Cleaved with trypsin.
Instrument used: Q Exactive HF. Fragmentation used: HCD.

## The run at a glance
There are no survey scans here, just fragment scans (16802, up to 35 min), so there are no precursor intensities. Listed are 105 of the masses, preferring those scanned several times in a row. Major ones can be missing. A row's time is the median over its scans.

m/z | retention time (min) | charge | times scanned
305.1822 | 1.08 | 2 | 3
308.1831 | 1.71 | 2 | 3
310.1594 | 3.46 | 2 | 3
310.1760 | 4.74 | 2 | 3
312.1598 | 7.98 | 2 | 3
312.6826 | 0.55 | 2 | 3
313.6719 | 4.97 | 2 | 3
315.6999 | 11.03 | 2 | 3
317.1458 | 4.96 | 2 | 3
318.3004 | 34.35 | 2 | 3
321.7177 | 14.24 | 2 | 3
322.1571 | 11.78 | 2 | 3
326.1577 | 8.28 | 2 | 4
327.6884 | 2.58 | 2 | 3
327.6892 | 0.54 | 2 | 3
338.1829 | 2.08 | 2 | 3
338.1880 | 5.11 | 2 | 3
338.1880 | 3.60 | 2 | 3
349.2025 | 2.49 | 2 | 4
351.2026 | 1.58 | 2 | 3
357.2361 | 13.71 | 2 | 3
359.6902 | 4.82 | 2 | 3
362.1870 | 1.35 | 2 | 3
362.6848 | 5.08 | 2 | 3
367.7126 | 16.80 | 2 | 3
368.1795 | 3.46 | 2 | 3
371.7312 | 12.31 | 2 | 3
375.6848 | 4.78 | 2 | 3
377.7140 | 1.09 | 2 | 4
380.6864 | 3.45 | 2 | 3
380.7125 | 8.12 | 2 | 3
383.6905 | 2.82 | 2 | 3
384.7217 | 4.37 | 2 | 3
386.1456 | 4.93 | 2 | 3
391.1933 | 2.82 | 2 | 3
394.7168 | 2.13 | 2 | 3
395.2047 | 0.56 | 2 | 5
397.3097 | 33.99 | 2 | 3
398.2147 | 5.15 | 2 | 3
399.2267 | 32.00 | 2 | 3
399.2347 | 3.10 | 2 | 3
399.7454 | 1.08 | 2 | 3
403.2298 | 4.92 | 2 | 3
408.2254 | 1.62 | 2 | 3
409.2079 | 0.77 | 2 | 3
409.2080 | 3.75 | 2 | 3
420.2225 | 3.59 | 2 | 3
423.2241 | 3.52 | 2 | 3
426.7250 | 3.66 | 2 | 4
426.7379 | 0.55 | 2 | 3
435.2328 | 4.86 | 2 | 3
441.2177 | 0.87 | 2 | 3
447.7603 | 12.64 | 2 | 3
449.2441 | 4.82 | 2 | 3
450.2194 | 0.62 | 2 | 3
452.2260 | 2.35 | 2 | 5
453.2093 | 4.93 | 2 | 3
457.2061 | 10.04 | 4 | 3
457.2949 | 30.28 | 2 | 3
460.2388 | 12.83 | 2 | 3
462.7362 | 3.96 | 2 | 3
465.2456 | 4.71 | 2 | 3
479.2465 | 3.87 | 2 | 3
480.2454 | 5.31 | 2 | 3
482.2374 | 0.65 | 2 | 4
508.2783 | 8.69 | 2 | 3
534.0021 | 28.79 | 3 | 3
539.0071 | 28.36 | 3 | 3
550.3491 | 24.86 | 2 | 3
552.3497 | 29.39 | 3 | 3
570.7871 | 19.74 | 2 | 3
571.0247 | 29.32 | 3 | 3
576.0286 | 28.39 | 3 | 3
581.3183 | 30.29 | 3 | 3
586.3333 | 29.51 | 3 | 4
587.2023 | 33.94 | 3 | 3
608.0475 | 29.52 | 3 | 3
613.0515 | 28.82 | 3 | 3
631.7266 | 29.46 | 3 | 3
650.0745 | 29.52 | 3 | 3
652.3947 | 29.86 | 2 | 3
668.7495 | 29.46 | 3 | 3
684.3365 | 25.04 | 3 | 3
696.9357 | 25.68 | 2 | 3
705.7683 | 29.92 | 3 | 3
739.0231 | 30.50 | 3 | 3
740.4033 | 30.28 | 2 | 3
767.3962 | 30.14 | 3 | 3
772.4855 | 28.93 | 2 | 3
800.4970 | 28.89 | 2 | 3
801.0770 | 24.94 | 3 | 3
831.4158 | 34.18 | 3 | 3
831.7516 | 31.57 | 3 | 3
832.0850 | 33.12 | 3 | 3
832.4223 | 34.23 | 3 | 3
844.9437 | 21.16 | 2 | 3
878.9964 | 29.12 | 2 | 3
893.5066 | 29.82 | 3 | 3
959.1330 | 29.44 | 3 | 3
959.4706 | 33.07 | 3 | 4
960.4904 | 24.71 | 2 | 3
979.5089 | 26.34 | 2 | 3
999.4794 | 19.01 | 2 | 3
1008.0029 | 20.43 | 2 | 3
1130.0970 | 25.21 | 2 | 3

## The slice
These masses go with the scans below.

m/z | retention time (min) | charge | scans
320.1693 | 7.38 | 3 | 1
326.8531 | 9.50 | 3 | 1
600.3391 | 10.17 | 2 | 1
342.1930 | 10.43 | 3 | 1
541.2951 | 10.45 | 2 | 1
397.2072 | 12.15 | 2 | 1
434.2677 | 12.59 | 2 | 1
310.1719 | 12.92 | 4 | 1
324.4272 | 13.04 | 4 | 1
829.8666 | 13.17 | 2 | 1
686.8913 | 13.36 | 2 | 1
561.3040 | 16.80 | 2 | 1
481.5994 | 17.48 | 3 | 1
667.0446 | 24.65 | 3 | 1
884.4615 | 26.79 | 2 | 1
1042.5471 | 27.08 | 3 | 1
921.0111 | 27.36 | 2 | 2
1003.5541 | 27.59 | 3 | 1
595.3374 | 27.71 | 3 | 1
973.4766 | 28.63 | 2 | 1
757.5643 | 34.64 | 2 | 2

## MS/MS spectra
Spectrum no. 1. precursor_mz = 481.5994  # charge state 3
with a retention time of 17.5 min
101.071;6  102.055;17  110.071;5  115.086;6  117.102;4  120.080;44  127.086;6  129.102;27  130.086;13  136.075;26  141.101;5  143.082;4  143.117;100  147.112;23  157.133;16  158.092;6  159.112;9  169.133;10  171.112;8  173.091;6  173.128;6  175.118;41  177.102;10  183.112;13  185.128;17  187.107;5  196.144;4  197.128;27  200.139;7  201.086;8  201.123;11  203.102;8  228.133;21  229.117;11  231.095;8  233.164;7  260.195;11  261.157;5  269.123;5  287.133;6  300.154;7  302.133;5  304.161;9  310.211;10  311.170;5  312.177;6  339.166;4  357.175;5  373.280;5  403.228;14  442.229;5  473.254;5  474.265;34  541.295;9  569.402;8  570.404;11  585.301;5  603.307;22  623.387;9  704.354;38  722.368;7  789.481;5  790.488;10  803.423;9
Rank 1: LAVEAGVVTEAVER
Certainty: confident
Ions assigned: y1+ (175.118); y2+ (304.161); y3+ (403.228); y4+ (474.265); y5+ (603.307); y6+ (704.354); y7+ (803.423); b2+ (185.128); b6+ (541.295); y1-NH3+ (158.092); y2-NH3+ (287.133); y5-H2O+ (585.301); a2+ (157.133); internal-AGV (228.133); internal-AVE (300.154); internal-TEA (302.133); internal-VEAG (357.175); imm E (102.055)

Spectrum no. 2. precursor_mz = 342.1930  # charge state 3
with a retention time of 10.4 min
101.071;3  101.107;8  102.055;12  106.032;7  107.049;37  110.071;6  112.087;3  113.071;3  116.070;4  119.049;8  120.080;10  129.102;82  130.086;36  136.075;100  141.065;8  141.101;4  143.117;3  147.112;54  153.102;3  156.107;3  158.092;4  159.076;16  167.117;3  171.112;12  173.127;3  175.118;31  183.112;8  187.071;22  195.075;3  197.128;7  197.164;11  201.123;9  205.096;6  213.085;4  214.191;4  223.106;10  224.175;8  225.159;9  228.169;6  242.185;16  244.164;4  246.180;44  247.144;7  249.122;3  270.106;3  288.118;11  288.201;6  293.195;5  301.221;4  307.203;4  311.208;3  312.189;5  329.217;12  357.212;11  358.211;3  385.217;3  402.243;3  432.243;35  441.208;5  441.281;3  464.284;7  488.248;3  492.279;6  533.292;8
Rank 1: KLSYTGEVK
Certainty: confident
Ions assigned: y1+ (147.112); y2+ (246.180); y4+ (432.243); y5+ (533.292); b2+ (242.185); b3+ (329.217); b4+ (492.279); y1-H2O+ (129.102); y1-NH3+ (130.086); y2-H2O+ (228.169); y3-H2O+ (357.212); b2-H2O+ (224.175); b2-NH3+ (225.159); b3-H2O+ (311.208); b3-NH3+ (312.189); b3-H2O++ (156.107); a1+ (101.107); a2+ (214.191); a3+ (301.221); a4+ (464.284); internal-TG-H2O (141.065); internal-TG (159.076); internal-LS-CO (173.127); internal-LS-H2O (183.112); internal-GE (187.071); internal-LS (201.123); internal-TGE-H2O (270.106); internal-TGE (288.118); imm E (102.055); imm Y (136.075)

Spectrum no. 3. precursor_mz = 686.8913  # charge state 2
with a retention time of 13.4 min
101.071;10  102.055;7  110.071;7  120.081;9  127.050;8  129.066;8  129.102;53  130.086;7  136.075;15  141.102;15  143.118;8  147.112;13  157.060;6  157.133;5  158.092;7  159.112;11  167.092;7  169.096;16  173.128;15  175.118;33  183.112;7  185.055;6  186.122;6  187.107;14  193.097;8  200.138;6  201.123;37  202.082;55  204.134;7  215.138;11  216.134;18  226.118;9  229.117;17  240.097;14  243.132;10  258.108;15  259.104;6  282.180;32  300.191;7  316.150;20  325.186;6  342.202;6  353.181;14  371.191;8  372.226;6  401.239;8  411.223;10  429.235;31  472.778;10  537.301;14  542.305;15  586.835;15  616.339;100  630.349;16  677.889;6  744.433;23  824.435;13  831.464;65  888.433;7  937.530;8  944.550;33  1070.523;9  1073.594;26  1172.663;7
Rank 1: LSVELSKPTATAR
Certainty: confident
Ions assigned: y1+ (175.118); y6+ (616.339); y7+ (744.433); y8+ (831.464); y9+ (944.550); y9++ (472.778); y10+ (1073.594); y10++ (537.301); y11+ (1172.663); y11++ (586.835); y12++ (630.349); b2+ (201.123); b3+ (300.191); b4+ (429.235); y1-NH3+ (158.092); b2-H2O+ (183.112); b3-H2O+ (282.180); b4-H2O+ (411.223); b9-H2O+ (937.530); a2+ (173.128); a4+ (401.239); p-H2O++ (677.889); internal-SV-CO (159.112); internal-SV-H2O (169.096); internal-SV (187.107); internal-EL-CO (215.138); internal-SK (216.134); internal-VE (229.117); internal-EL (243.132); internal-SVE (316.150); internal-VEL (342.202); internal-PTAT (371.191); imm E (102.055)

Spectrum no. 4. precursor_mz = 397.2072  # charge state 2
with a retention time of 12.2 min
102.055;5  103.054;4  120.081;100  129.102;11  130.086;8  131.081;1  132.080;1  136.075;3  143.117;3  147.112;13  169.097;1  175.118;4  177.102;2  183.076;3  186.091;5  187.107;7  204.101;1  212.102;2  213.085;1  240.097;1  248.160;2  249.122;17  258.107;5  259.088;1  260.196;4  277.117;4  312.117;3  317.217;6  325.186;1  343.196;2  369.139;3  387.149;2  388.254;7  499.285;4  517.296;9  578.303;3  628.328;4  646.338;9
Rank 1: FEEAGLK
Certainty: confident
Ions assigned: y1+ (147.112); y2+ (260.196); y3+ (317.217); y4+ (388.254); y5+ (517.296); y6+ (646.338); b2+ (277.117); y1-H2O+ (129.102); y1-NH3+ (130.086); y5-H2O+ (499.285); y6-H2O+ (628.328); a2+ (249.122); internal-EAG-H2O (240.097); internal-EAG (258.107); internal-EEAG (387.149); imm E (102.055); imm F (120.081)

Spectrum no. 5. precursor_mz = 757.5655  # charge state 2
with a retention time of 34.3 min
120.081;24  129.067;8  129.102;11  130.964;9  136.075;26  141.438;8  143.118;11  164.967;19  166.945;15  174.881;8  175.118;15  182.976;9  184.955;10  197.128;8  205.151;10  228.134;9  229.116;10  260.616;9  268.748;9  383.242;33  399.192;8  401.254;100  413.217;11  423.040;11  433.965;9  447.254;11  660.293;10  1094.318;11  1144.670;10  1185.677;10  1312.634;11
Rank 1: no peptide assigned

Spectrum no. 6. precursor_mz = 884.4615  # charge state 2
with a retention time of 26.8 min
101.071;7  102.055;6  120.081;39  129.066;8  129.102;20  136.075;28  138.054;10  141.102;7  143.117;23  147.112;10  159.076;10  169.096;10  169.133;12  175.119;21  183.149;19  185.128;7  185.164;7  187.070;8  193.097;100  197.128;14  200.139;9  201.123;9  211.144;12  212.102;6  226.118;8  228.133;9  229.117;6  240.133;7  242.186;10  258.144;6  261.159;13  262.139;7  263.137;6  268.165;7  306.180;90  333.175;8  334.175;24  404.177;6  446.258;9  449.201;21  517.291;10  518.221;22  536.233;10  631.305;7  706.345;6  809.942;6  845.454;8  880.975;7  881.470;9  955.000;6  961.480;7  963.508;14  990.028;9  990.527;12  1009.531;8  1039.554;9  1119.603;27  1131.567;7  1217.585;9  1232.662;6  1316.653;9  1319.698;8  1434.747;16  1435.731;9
Rank 1: [Carbamidomethyl]-YIDSIGVAEFVALADK
Certainty: likely
Ions assigned: y1+ (147.112); y2+ (262.139); y3+ (333.175); y4+ (446.258); y5+ (517.291); y9+ (963.508); y11+ (1119.603); y13+ (1319.698); y14+ (1434.747); b2+ (334.175); b3+ (449.201); b4+ (536.233); b6+ (706.345); b13+ (1435.731); y1-H2O+ (129.102); b4-H2O+ (518.221); b5-H2O+ (631.305); a1+ (193.097); a2+ (306.180); internal-AD-CO (159.076); internal-AL (185.128); internal-AD (187.070); internal-SI (201.123); internal-GVA (228.133); internal-ID (229.117); internal-SIG-H2O (240.133); internal-SIG (258.144); imm E (102.055); imm F (120.081); imm Y (136.075)

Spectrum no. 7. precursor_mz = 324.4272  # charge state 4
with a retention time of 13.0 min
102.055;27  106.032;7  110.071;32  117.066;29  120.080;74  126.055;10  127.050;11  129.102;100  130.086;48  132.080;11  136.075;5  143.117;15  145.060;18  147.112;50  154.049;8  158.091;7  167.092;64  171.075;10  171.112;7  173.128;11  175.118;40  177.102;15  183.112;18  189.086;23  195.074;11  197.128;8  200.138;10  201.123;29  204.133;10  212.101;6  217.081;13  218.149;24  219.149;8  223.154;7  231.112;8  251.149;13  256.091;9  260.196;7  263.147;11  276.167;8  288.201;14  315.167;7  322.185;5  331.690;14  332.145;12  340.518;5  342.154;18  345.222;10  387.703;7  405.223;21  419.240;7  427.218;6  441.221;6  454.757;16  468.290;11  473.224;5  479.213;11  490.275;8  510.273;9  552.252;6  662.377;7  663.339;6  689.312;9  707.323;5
Rank 1: IGSEVFH[Carbamidomethyl]HLAK
Certainty: likely
Ions assigned: y1+ (147.112); y2+ (218.149); y4+ (468.290); y5+ (662.377); y5++ (331.690); y6++ (405.223); y7++ (454.757); b2+ (171.112); y1-H2O+ (129.102); y1-NH3+ (130.086); y2-H2O+ (200.138); y2-NH3+ (201.123); y8-H2O++ (510.273); a2+ (143.117); internal-HLA (322.185); internal-VFH[Carbamidomethyl] (441.221); internal-FH[Carbamidomethyl]H (479.213); imm E (102.055); imm H (110.071); imm F (120.080)

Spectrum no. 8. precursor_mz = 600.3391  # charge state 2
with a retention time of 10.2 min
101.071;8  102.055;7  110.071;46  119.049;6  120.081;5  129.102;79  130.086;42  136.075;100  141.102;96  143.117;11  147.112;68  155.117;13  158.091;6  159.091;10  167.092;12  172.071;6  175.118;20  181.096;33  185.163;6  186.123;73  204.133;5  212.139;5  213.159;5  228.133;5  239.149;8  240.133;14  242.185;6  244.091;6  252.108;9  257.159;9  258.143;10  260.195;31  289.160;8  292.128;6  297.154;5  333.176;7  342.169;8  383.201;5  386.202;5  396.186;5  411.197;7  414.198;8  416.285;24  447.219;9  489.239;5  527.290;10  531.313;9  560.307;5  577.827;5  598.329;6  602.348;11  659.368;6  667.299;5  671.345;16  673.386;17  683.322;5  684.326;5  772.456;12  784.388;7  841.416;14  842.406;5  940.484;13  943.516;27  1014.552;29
Rank 1: [Carbamidomethyl]-KAGNVAADGVIK
Certainty: likely
Not ruled out: K[Carbamidomethyl]AGNVAADGVIK - unlikely
Ions assigned, assuming the first: y1+ (147.112); y2+ (260.195); y4+ (416.285); y5+ (531.313); y6+ (602.348); y7+ (673.386); y8+ (772.456); y10+ (943.516); y11+ (1014.552); b1+ (186.123); b2+ (257.159); b5+ (527.290); b6+ (598.329); b8+ (784.388); b9+ (841.416); b10+ (940.484); y1-H2O+ (129.102); y1-NH3+ (130.086); y2-H2O+ (242.185); b2-H2O+ (239.149); b2-NH3+ (240.133); b3-NH3+ (297.154); b4-NH3+ (411.197); internal-GN (172.071); internal-VI-CO (185.163); internal-VI (213.159); internal-ADG (244.091)

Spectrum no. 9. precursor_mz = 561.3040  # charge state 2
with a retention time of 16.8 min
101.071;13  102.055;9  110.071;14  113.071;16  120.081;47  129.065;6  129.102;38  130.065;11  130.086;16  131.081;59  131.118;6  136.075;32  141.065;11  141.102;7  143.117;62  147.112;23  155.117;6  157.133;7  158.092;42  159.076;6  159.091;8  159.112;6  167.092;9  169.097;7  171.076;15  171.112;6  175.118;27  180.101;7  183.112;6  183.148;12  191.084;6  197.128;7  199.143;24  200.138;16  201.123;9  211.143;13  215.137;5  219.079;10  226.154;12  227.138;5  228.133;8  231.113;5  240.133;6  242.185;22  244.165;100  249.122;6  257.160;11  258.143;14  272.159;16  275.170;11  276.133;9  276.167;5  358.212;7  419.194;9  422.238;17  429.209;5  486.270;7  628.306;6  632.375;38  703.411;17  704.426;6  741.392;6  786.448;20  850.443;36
Rank 1: [Carbamidomethyl]-TIM[Oxidation]APLFQK
Certainty: likely
Ions assigned: y1+ (147.112); y2+ (275.170); y3+ (422.238); y5+ (632.375); y6+ (703.411); y7+ (850.443); b1+ (159.076); b2+ (272.159); b3+ (419.194); y1-H2O+ (129.102); y1-NH3+ (130.086); y2-H2O+ (257.160); y2-NH3+ (258.143); y7-CH4SO+ (786.448); a1+ (131.081); a2+ (244.165); internal-PLF (358.212); internal-PLFQ (486.270); imm Q (101.071); imm F (120.081)

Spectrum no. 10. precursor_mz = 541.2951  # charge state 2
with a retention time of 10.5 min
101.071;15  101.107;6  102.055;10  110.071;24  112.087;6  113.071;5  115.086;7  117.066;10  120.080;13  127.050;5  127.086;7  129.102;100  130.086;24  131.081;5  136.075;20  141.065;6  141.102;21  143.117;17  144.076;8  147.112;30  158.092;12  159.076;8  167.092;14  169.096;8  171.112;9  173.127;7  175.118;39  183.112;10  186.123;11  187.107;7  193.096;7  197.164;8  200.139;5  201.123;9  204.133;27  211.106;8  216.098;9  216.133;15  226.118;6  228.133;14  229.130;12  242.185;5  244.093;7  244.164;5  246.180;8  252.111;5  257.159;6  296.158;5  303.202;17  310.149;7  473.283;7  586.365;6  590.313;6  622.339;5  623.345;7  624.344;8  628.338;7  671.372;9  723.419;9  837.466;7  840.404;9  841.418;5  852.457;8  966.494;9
Rank 1: KLSYTGE[Carbamidomethyl]VK
Certainty: unlikely
Not ruled out: KLSYTGEVK[Carbamidomethyl] - unlikely
Ions assigned, assuming the first: y1+ (147.112); y2+ (246.180); y5+ (590.313); y7+ (840.404); b2+ (242.185); y1-H2O+ (129.102); y1-NH3+ (130.086); a1+ (101.107); imm Y (136.075)

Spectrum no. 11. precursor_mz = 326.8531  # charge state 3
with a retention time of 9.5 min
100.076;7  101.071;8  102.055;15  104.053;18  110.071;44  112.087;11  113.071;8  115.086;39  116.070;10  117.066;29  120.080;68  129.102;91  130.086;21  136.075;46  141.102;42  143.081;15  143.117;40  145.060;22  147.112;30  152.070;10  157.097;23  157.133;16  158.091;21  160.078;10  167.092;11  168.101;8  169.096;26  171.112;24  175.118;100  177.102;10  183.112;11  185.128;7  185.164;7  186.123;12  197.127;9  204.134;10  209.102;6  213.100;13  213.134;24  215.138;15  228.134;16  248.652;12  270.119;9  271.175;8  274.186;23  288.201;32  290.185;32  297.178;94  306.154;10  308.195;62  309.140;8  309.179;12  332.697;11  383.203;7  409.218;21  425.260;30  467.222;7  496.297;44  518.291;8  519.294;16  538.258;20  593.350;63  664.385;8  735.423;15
Rank 1: SGVAAPAHIR
Certainty: confident
Ions assigned: y1+ (175.118); y2+ (288.201); y3+ (425.260); y3++ (213.134); y4+ (496.297); y4++ (248.652); y5+ (593.350); y5++ (297.178); y6+ (664.385); y6++ (332.697); y7+ (735.423); b2+ (145.060); y1-NH3+ (158.091); y2-NH3+ (271.175); a2+ (117.066); internal-GVA (228.134); internal-PAH (306.154); imm H (110.071); imm R-NH3 (112.087)

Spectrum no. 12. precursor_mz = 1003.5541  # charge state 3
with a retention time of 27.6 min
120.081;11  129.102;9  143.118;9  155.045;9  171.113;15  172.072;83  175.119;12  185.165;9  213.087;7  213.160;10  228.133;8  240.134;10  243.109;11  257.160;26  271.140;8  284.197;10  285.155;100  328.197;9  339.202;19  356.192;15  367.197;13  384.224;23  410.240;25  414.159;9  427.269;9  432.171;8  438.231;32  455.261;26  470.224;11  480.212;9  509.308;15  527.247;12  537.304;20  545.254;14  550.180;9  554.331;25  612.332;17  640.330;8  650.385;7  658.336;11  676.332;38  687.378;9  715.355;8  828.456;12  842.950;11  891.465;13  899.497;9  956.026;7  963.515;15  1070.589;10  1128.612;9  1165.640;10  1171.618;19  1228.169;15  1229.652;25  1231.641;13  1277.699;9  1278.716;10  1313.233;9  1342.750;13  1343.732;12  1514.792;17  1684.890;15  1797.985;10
Rank 1: GNLVAVISDGTAILGLGDLGPLASKPVM[Oxidation]EGK
Certainty: probable
Ions assigned: y4+ (480.212); y6+ (676.332); y8+ (891.465); y12+ (1229.652); y13+ (1342.750); y15+ (1514.792); y17+ (1684.890); y17++ (842.950); y18+ (1797.985); y18++ (899.497); y19++ (956.026); y22++ (1070.589); y24++ (1171.618); y25++ (1228.169); y26++ (1277.699); b2+ (172.072); b3+ (285.155); b4+ (384.224); b5+ (455.261); b6+ (554.331); y1-H2O+ (129.102); y6-CH4SO+ (612.332); b2-NH3+ (155.045); b4-NH3+ (367.197); b5-NH3+ (438.231); b6-NH3+ (537.304); b7-NH3+ (650.385); a3+ (257.160); a5+ (427.269); internal-VA-CO (143.118); internal-VA (171.113); internal-LV-CO (185.165); internal-LV (213.160); internal-NL (228.133); internal-LVA (284.197); internal-GPLA (339.202)

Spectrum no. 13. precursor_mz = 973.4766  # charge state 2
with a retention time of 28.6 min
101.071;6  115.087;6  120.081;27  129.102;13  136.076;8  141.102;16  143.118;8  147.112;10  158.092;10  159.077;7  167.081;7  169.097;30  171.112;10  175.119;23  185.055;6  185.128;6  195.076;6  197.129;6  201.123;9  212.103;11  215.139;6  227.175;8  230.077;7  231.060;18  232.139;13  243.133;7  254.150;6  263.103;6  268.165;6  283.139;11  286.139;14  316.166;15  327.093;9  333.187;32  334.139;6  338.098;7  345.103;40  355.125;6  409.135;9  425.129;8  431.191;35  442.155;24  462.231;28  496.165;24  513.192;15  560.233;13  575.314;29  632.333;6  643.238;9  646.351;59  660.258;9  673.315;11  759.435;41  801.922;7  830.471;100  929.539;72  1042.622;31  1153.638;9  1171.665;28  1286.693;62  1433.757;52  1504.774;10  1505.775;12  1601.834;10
Rank 1: DDNPAFDELVALALETGR
Certainty: confident
Ions assigned: y1+ (175.119); y2+ (232.139); y3+ (333.187); y4+ (462.231); y5+ (575.314); y6+ (646.351); y7+ (759.435); y8+ (830.471); y9+ (929.539); y10+ (1042.622); y11+ (1171.665); y12+ (1286.693); y13+ (1433.757); b2+ (231.060); b3+ (345.103); b4+ (442.155); b5+ (513.192); b6+ (660.258); y1-NH3+ (158.092); b3-H2O+ (327.093); b4-NH3+ (425.129); b5-NH3+ (496.165); b6-NH3+ (643.238); internal-PA-CO (141.102); internal-VA-CO (143.118); internal-TG (159.077); internal-PA (169.097); internal-VA (171.112); internal-AL (185.128); internal-NP (212.103); internal-EL-CO (215.139); internal-DN (230.077); internal-EL (243.133); internal-FD (263.103); internal-NPA (283.139); internal-PAF (316.166); internal-AFD (334.139); internal-PAFD (431.191); internal-PAFDE (560.233); internal-PAFDEL (673.315); imm F (120.081)

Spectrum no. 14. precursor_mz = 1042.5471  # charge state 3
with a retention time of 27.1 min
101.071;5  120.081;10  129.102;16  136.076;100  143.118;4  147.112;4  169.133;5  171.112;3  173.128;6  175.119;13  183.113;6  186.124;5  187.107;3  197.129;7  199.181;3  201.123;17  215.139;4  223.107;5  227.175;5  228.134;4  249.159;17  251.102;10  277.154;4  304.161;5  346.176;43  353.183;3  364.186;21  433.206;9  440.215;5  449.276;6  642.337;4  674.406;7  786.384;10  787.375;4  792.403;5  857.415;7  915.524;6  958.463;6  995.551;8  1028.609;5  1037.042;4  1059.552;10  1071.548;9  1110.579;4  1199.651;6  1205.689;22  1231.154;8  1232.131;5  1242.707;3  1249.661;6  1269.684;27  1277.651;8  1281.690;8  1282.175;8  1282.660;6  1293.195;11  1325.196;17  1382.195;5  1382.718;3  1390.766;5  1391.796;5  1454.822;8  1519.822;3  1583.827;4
Rank 1: ISYISTGGGAFLEFVEGKPLPAVVM[Oxidation]LEER
Certainty: probable
Ions assigned: y1+ (175.119); y2+ (304.161); y3+ (433.206); y6+ (792.403); y9+ (1059.552); y11+ (1269.684); y13+ (1454.822); y14+ (1583.827); y23++ (1231.154); y24++ (1281.690); y25++ (1325.196); b2+ (201.123); b3+ (364.186); y9-CH4SO+ (995.551); y11-CH4SO+ (1205.689); y25-CH4SO++ (1293.195); b2-H2O+ (183.113); b3-H2O+ (346.176); b25-NH3++ (1282.175); a2+ (173.128); internal-AV-CO (143.118); internal-AV (171.112); internal-GK (186.124); internal-SY-CO (223.107); internal-YI-CO (249.159); internal-SY (251.102); internal-YI (277.154); imm F (120.081); imm Y (136.076)

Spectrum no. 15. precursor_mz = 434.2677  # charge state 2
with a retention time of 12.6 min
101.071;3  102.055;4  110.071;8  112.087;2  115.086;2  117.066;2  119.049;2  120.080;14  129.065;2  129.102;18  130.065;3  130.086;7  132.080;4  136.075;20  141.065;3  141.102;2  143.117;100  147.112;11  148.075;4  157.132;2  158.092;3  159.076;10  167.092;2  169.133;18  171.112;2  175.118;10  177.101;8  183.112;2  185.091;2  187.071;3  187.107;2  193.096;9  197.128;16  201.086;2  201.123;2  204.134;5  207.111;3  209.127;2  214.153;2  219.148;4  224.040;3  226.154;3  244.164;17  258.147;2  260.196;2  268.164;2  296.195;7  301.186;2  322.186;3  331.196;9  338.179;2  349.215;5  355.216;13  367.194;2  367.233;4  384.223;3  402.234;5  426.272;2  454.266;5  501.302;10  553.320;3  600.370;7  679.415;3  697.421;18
Rank 1: [Carbamidomethyl]-IPVVASPK
Certainty: probable
Ions assigned: y1+ (147.112); y2+ (244.164); y3+ (331.196); y4+ (402.234); y5+ (501.302); y6+ (600.370); y7+ (697.421); y7++ (349.215); b1+ (171.112); b2+ (268.164); b3+ (367.233); y1-H2O+ (129.102); y1-NH3+ (130.086); y2-H2O+ (226.154); y4-H2O+ (384.223); y7-H2O+ (679.415); a1+ (143.117); internal-AS-H2O (141.065); internal-AS (159.076); internal-PV-CO (169.133); internal-SP (185.091); internal-PV (197.128); internal-PVV (296.195); internal-PVVAS (454.266)

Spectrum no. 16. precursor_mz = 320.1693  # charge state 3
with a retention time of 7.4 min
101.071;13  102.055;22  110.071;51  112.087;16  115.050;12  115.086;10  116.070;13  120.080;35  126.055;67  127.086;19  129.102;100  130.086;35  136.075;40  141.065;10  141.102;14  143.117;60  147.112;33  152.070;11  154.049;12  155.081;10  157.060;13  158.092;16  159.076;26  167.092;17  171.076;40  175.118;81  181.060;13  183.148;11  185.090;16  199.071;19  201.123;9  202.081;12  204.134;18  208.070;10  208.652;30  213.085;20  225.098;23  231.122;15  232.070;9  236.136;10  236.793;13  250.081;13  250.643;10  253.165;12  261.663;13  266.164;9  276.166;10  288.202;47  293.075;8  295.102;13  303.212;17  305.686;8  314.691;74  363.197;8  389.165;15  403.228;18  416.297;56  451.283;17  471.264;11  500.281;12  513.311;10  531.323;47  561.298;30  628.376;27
Rank 1: ESNPDLRK
Certainty: confident
Ions assigned: y1+ (147.112); y2+ (303.212); y3+ (416.297); y3++ (208.652); y4+ (531.323); y4++ (266.164); y5+ (628.376); y5++ (314.691); y1-H2O+ (129.102); y1-NH3+ (130.086); y4-H2O+ (513.311); y5-H2O++ (305.686); y6-NH3++ (363.197); b2-H2O+ (199.071); a1+ (102.055); imm R-NH3 (112.087)

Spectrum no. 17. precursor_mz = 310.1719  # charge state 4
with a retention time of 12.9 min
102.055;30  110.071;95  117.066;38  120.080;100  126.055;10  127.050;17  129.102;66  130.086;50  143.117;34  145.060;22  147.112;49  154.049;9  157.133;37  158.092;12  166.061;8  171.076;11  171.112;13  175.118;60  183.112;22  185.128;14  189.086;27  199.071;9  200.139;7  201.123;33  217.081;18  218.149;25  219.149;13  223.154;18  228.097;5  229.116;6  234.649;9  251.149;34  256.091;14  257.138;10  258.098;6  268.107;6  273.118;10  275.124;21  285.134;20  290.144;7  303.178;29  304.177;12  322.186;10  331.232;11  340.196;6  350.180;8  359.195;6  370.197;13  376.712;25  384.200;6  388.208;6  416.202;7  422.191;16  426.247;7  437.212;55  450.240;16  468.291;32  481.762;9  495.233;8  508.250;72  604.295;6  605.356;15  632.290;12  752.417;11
Rank 1: IGSEVFHHLAK
Certainty: confident
Ions assigned: y1+ (147.112); y2+ (218.149); y3+ (331.232); y4+ (468.291); y4++ (234.649); y5++ (303.178); y6+ (752.417); y6++ (376.712); y7++ (426.247); b2+ (171.112); y1-H2O+ (129.102); y1-NH3+ (130.086); y2-H2O+ (200.139); y2-NH3+ (201.123); y8-H2O++ (481.762); a2+ (143.117); internal-HLA (322.186); internal-VFH (384.200); internal-HHL (388.208); internal-FHH (422.191); imm E (102.055); imm H (110.071); imm F (120.080)

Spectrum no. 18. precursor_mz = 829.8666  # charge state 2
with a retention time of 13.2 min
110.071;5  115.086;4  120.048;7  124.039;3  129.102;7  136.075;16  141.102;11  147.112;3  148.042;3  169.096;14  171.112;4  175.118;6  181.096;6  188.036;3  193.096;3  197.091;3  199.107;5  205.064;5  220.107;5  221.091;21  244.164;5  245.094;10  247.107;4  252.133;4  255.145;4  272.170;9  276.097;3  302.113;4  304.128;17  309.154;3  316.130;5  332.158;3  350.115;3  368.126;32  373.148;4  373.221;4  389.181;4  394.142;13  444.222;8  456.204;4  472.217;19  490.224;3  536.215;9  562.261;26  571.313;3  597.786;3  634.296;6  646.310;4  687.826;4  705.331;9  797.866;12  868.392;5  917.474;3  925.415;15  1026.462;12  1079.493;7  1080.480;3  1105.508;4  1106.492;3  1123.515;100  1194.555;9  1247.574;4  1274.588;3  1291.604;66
Rank 1: YGM[Oxidation]PAPTGYAC[Carbamidomethyl]TTPR
Certainty: confident
Ions assigned: y1+ (175.118); y2+ (272.170); y3+ (373.221); y5+ (634.296); y6+ (705.331); y7+ (868.392); y8+ (925.415); y9+ (1026.462); y10+ (1123.515); y10++ (562.261); y11+ (1194.555); y11++ (597.786); y12+ (1291.604); y12++ (646.310); b2+ (221.091); b3+ (368.126); b5+ (536.215); y2-NH3+ (255.145); y10-H2O+ (1105.508); y10-NH3+ (1106.492); y12-NH3+ (1274.588); b3-CH4SO+ (304.128); b3-H2O+ (350.115); b5-CH4SO+ (472.217); a2+ (193.096); p-CH4SO++ (797.866); internal-PA-CO (141.102); internal-PA (169.096); internal-PT-CO (171.112); internal-PT-H2O (181.096); internal-PT (199.107); internal-GM[Oxidation] (205.064); internal-M[Oxidation]P (245.094); internal-M[Oxidation]PA (316.130); internal-PTGYA (490.224); imm Y (136.075)

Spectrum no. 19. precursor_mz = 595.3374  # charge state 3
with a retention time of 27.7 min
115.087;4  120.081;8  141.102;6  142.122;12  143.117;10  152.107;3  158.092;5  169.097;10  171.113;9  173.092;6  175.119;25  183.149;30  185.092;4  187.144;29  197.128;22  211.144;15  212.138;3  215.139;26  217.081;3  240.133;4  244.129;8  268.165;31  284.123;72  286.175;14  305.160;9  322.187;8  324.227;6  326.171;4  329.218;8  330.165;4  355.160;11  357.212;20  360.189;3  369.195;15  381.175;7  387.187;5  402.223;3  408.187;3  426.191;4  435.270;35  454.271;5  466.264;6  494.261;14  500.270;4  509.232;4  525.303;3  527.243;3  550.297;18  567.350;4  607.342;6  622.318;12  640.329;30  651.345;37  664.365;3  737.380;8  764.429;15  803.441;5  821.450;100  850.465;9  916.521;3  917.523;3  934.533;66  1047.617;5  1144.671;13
Rank 1: ITAAPADPILGLTDIFR
Certainty: confident
Ions assigned: y1+ (175.119); y2+ (322.187); y3+ (435.270); y4+ (550.297); y5+ (651.345); y6+ (764.429); y7+ (821.450); y8+ (934.533); y9+ (1047.617); y10+ (1144.671); b2+ (215.139); b3+ (286.175); b4+ (357.212); b6+ (525.303); b7+ (640.329); b8+ (737.380); b9+ (850.465); y1-NH3+ (158.092); y2-NH3+ (305.160); y7-H2O+ (803.441); y7-H2O++ (402.223); y8-H2O+ (916.521); b2-H2O+ (197.128); b3-H2O+ (268.165); b7-H2O+ (622.318); a2+ (187.144); a4+ (329.218); internal-AP-CO (141.102); internal-LG-CO (143.117); internal-AP (169.097); internal-LG (171.113); internal-TA (173.092); internal-PI-CO (183.149); internal-PI (211.144); internal-TD (217.081); internal-AAP (240.133); internal-TAA (244.129); internal-PAD (284.123); internal-PIL (324.227); internal-DPI (326.171); internal-LTD (330.165); internal-APAD (355.160); internal-PADP (381.175); internal-GLTD (387.187); internal-PADPI (494.261); internal-PADPIL (607.342); imm F (120.081); y8-H2O+ iso1 (917.523)

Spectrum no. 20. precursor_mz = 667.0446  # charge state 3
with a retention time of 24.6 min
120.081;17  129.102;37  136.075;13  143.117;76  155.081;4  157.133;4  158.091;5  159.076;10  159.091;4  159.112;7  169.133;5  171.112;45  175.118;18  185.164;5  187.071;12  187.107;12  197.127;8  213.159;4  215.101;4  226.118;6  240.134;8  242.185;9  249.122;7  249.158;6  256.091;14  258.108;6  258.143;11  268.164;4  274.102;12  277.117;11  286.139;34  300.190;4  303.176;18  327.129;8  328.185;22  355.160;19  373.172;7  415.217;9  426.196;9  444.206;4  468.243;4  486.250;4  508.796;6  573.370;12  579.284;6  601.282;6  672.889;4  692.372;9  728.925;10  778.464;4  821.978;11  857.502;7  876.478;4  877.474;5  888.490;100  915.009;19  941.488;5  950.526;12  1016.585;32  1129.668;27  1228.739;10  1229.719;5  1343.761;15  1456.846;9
Rank 1: VADASVLDVLKPVIFEQR
Certainty: confident
Ions assigned: y1+ (175.118); y2+ (303.176); y4+ (579.284); y5+ (692.372); y7+ (888.490); y8+ (1016.585); y8++ (508.796); y9+ (1129.668); y10+ (1228.739); y11+ (1343.761); y12+ (1456.846); y12++ (728.925); y13++ (778.464); y14++ (821.978); y15++ (857.502); y16++ (915.009); y17++ (950.526); b2+ (171.112); b3+ (286.139); b5+ (444.206); y1-NH3+ (158.091); b5-H2O+ (426.196); a2+ (143.117); a3+ (258.143); internal-AS (159.076); internal-SV-CO (159.112); internal-PV-CO (169.133); internal-VL-CO (185.164); internal-AD (187.071); internal-SV (187.107); internal-PV (197.127); internal-VL (213.159); internal-DV (215.101); internal-LK (242.185); internal-FE-CO (249.122); internal-DAS-H2O (256.091); internal-EQ (258.108); internal-DAS (274.102); internal-FE (277.117); internal-SVL (300.190); internal-VLD (328.185); internal-DASV (373.172); internal-SVLD (415.217); imm F (120.081)

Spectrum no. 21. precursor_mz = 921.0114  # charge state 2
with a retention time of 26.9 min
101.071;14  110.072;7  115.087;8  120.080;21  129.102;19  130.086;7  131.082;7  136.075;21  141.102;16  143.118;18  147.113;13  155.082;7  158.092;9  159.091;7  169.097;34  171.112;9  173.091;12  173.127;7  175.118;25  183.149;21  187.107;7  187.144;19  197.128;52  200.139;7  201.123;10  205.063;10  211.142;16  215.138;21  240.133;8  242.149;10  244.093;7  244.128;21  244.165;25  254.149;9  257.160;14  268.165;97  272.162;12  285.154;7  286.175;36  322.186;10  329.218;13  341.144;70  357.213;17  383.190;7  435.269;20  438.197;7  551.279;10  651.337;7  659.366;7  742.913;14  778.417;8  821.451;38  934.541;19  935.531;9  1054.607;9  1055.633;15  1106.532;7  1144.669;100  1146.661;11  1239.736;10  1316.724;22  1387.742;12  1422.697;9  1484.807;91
Against scan 19, this peptide measures about 57.02 Da heavier. Shared peaks include that scan's b4+, y1+, y2+, y3+, y5+, y7+, y8+ and y10+.
Rank 1: ITAAPAD[Carbamidomethyl]PILGLTDIFR
Certainty: probable
Ions assigned: y1+ (175.118); y2+ (322.186); y3+ (435.269); y5+ (651.337); y7+ (821.451); y8+ (934.541); y10+ (1144.669); y11+ (1316.724); y12+ (1387.742); y13+ (1484.807); y13++ (742.913); y14++ (778.417); b2+ (215.138); b3+ (286.175); b4+ (357.213); y1-NH3+ (158.092); b2-H2O+ (197.128); b3-H2O+ (268.165); a2+ (187.144); a4+ (329.218); internal-AP-CO (141.102); internal-LG-CO (143.118); internal-TA-H2O (155.082); internal-AP (169.097); internal-LG (171.112); internal-TA (173.091); internal-PI-CO (183.149); internal-PI (211.142); internal-AAP (240.133); internal-AD[Carbamidomethyl] (244.093); internal-TAA (244.128); internal-GLT-H2O (254.149); internal-GLT (272.162); internal-PAD[Carbamidomethyl] (341.144); internal-D[Carbamidomethyl]PI (383.190); internal-PAD[Carbamidomethyl]P (438.197); internal-PAD[Carbamidomethyl]PI (551.279); imm F (120.080)

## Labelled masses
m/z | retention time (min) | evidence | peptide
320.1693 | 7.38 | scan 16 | ESNPDLRK
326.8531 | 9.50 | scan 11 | SGVAAPAHIR
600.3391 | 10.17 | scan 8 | [Carbamidomethyl]-KAGNVAADGVIK (site uncertain)
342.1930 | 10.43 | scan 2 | KLSYTGEVK
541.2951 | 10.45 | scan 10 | KLSYTGE[Carbamidomethyl]VK (only a guess)
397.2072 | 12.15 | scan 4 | FEEAGLK
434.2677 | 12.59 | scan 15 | [Carbamidomethyl]-IPVVASPK
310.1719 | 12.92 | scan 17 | IGSEVFHHLAK
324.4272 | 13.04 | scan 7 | IGSEVFH[Carbamidomethyl]HLAK (uncertain)
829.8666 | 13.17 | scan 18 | YGM[Oxidation]PAPTGYAC[Carbamidomethyl]TTPR
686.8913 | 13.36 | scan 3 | LSVELSKPTATAR
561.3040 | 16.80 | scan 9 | [Carbamidomethyl]-TIM[Oxidation]APLFQK (uncertain)
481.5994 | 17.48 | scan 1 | LAVEAGVVTEAVER
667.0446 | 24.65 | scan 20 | VADASVLDVLKPVIFEQR
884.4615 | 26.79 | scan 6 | [Carbamidomethyl]-YIDSIGVAEFVALADK (uncertain)
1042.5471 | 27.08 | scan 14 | ISYISTGGGAFLEFVEGKPLPAVVM[Oxidation]LEER
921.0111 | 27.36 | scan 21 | ITAAPAD[Carbamidomethyl]PILGLTDIFR
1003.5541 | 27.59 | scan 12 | GNLVAVISDGTAILGLGDLGPLASKPVM[Oxidation]EGK
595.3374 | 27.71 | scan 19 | ITAAPADPILGLTDIFR
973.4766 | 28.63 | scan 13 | DDNPAFDELVALALETGR
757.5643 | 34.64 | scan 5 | unknown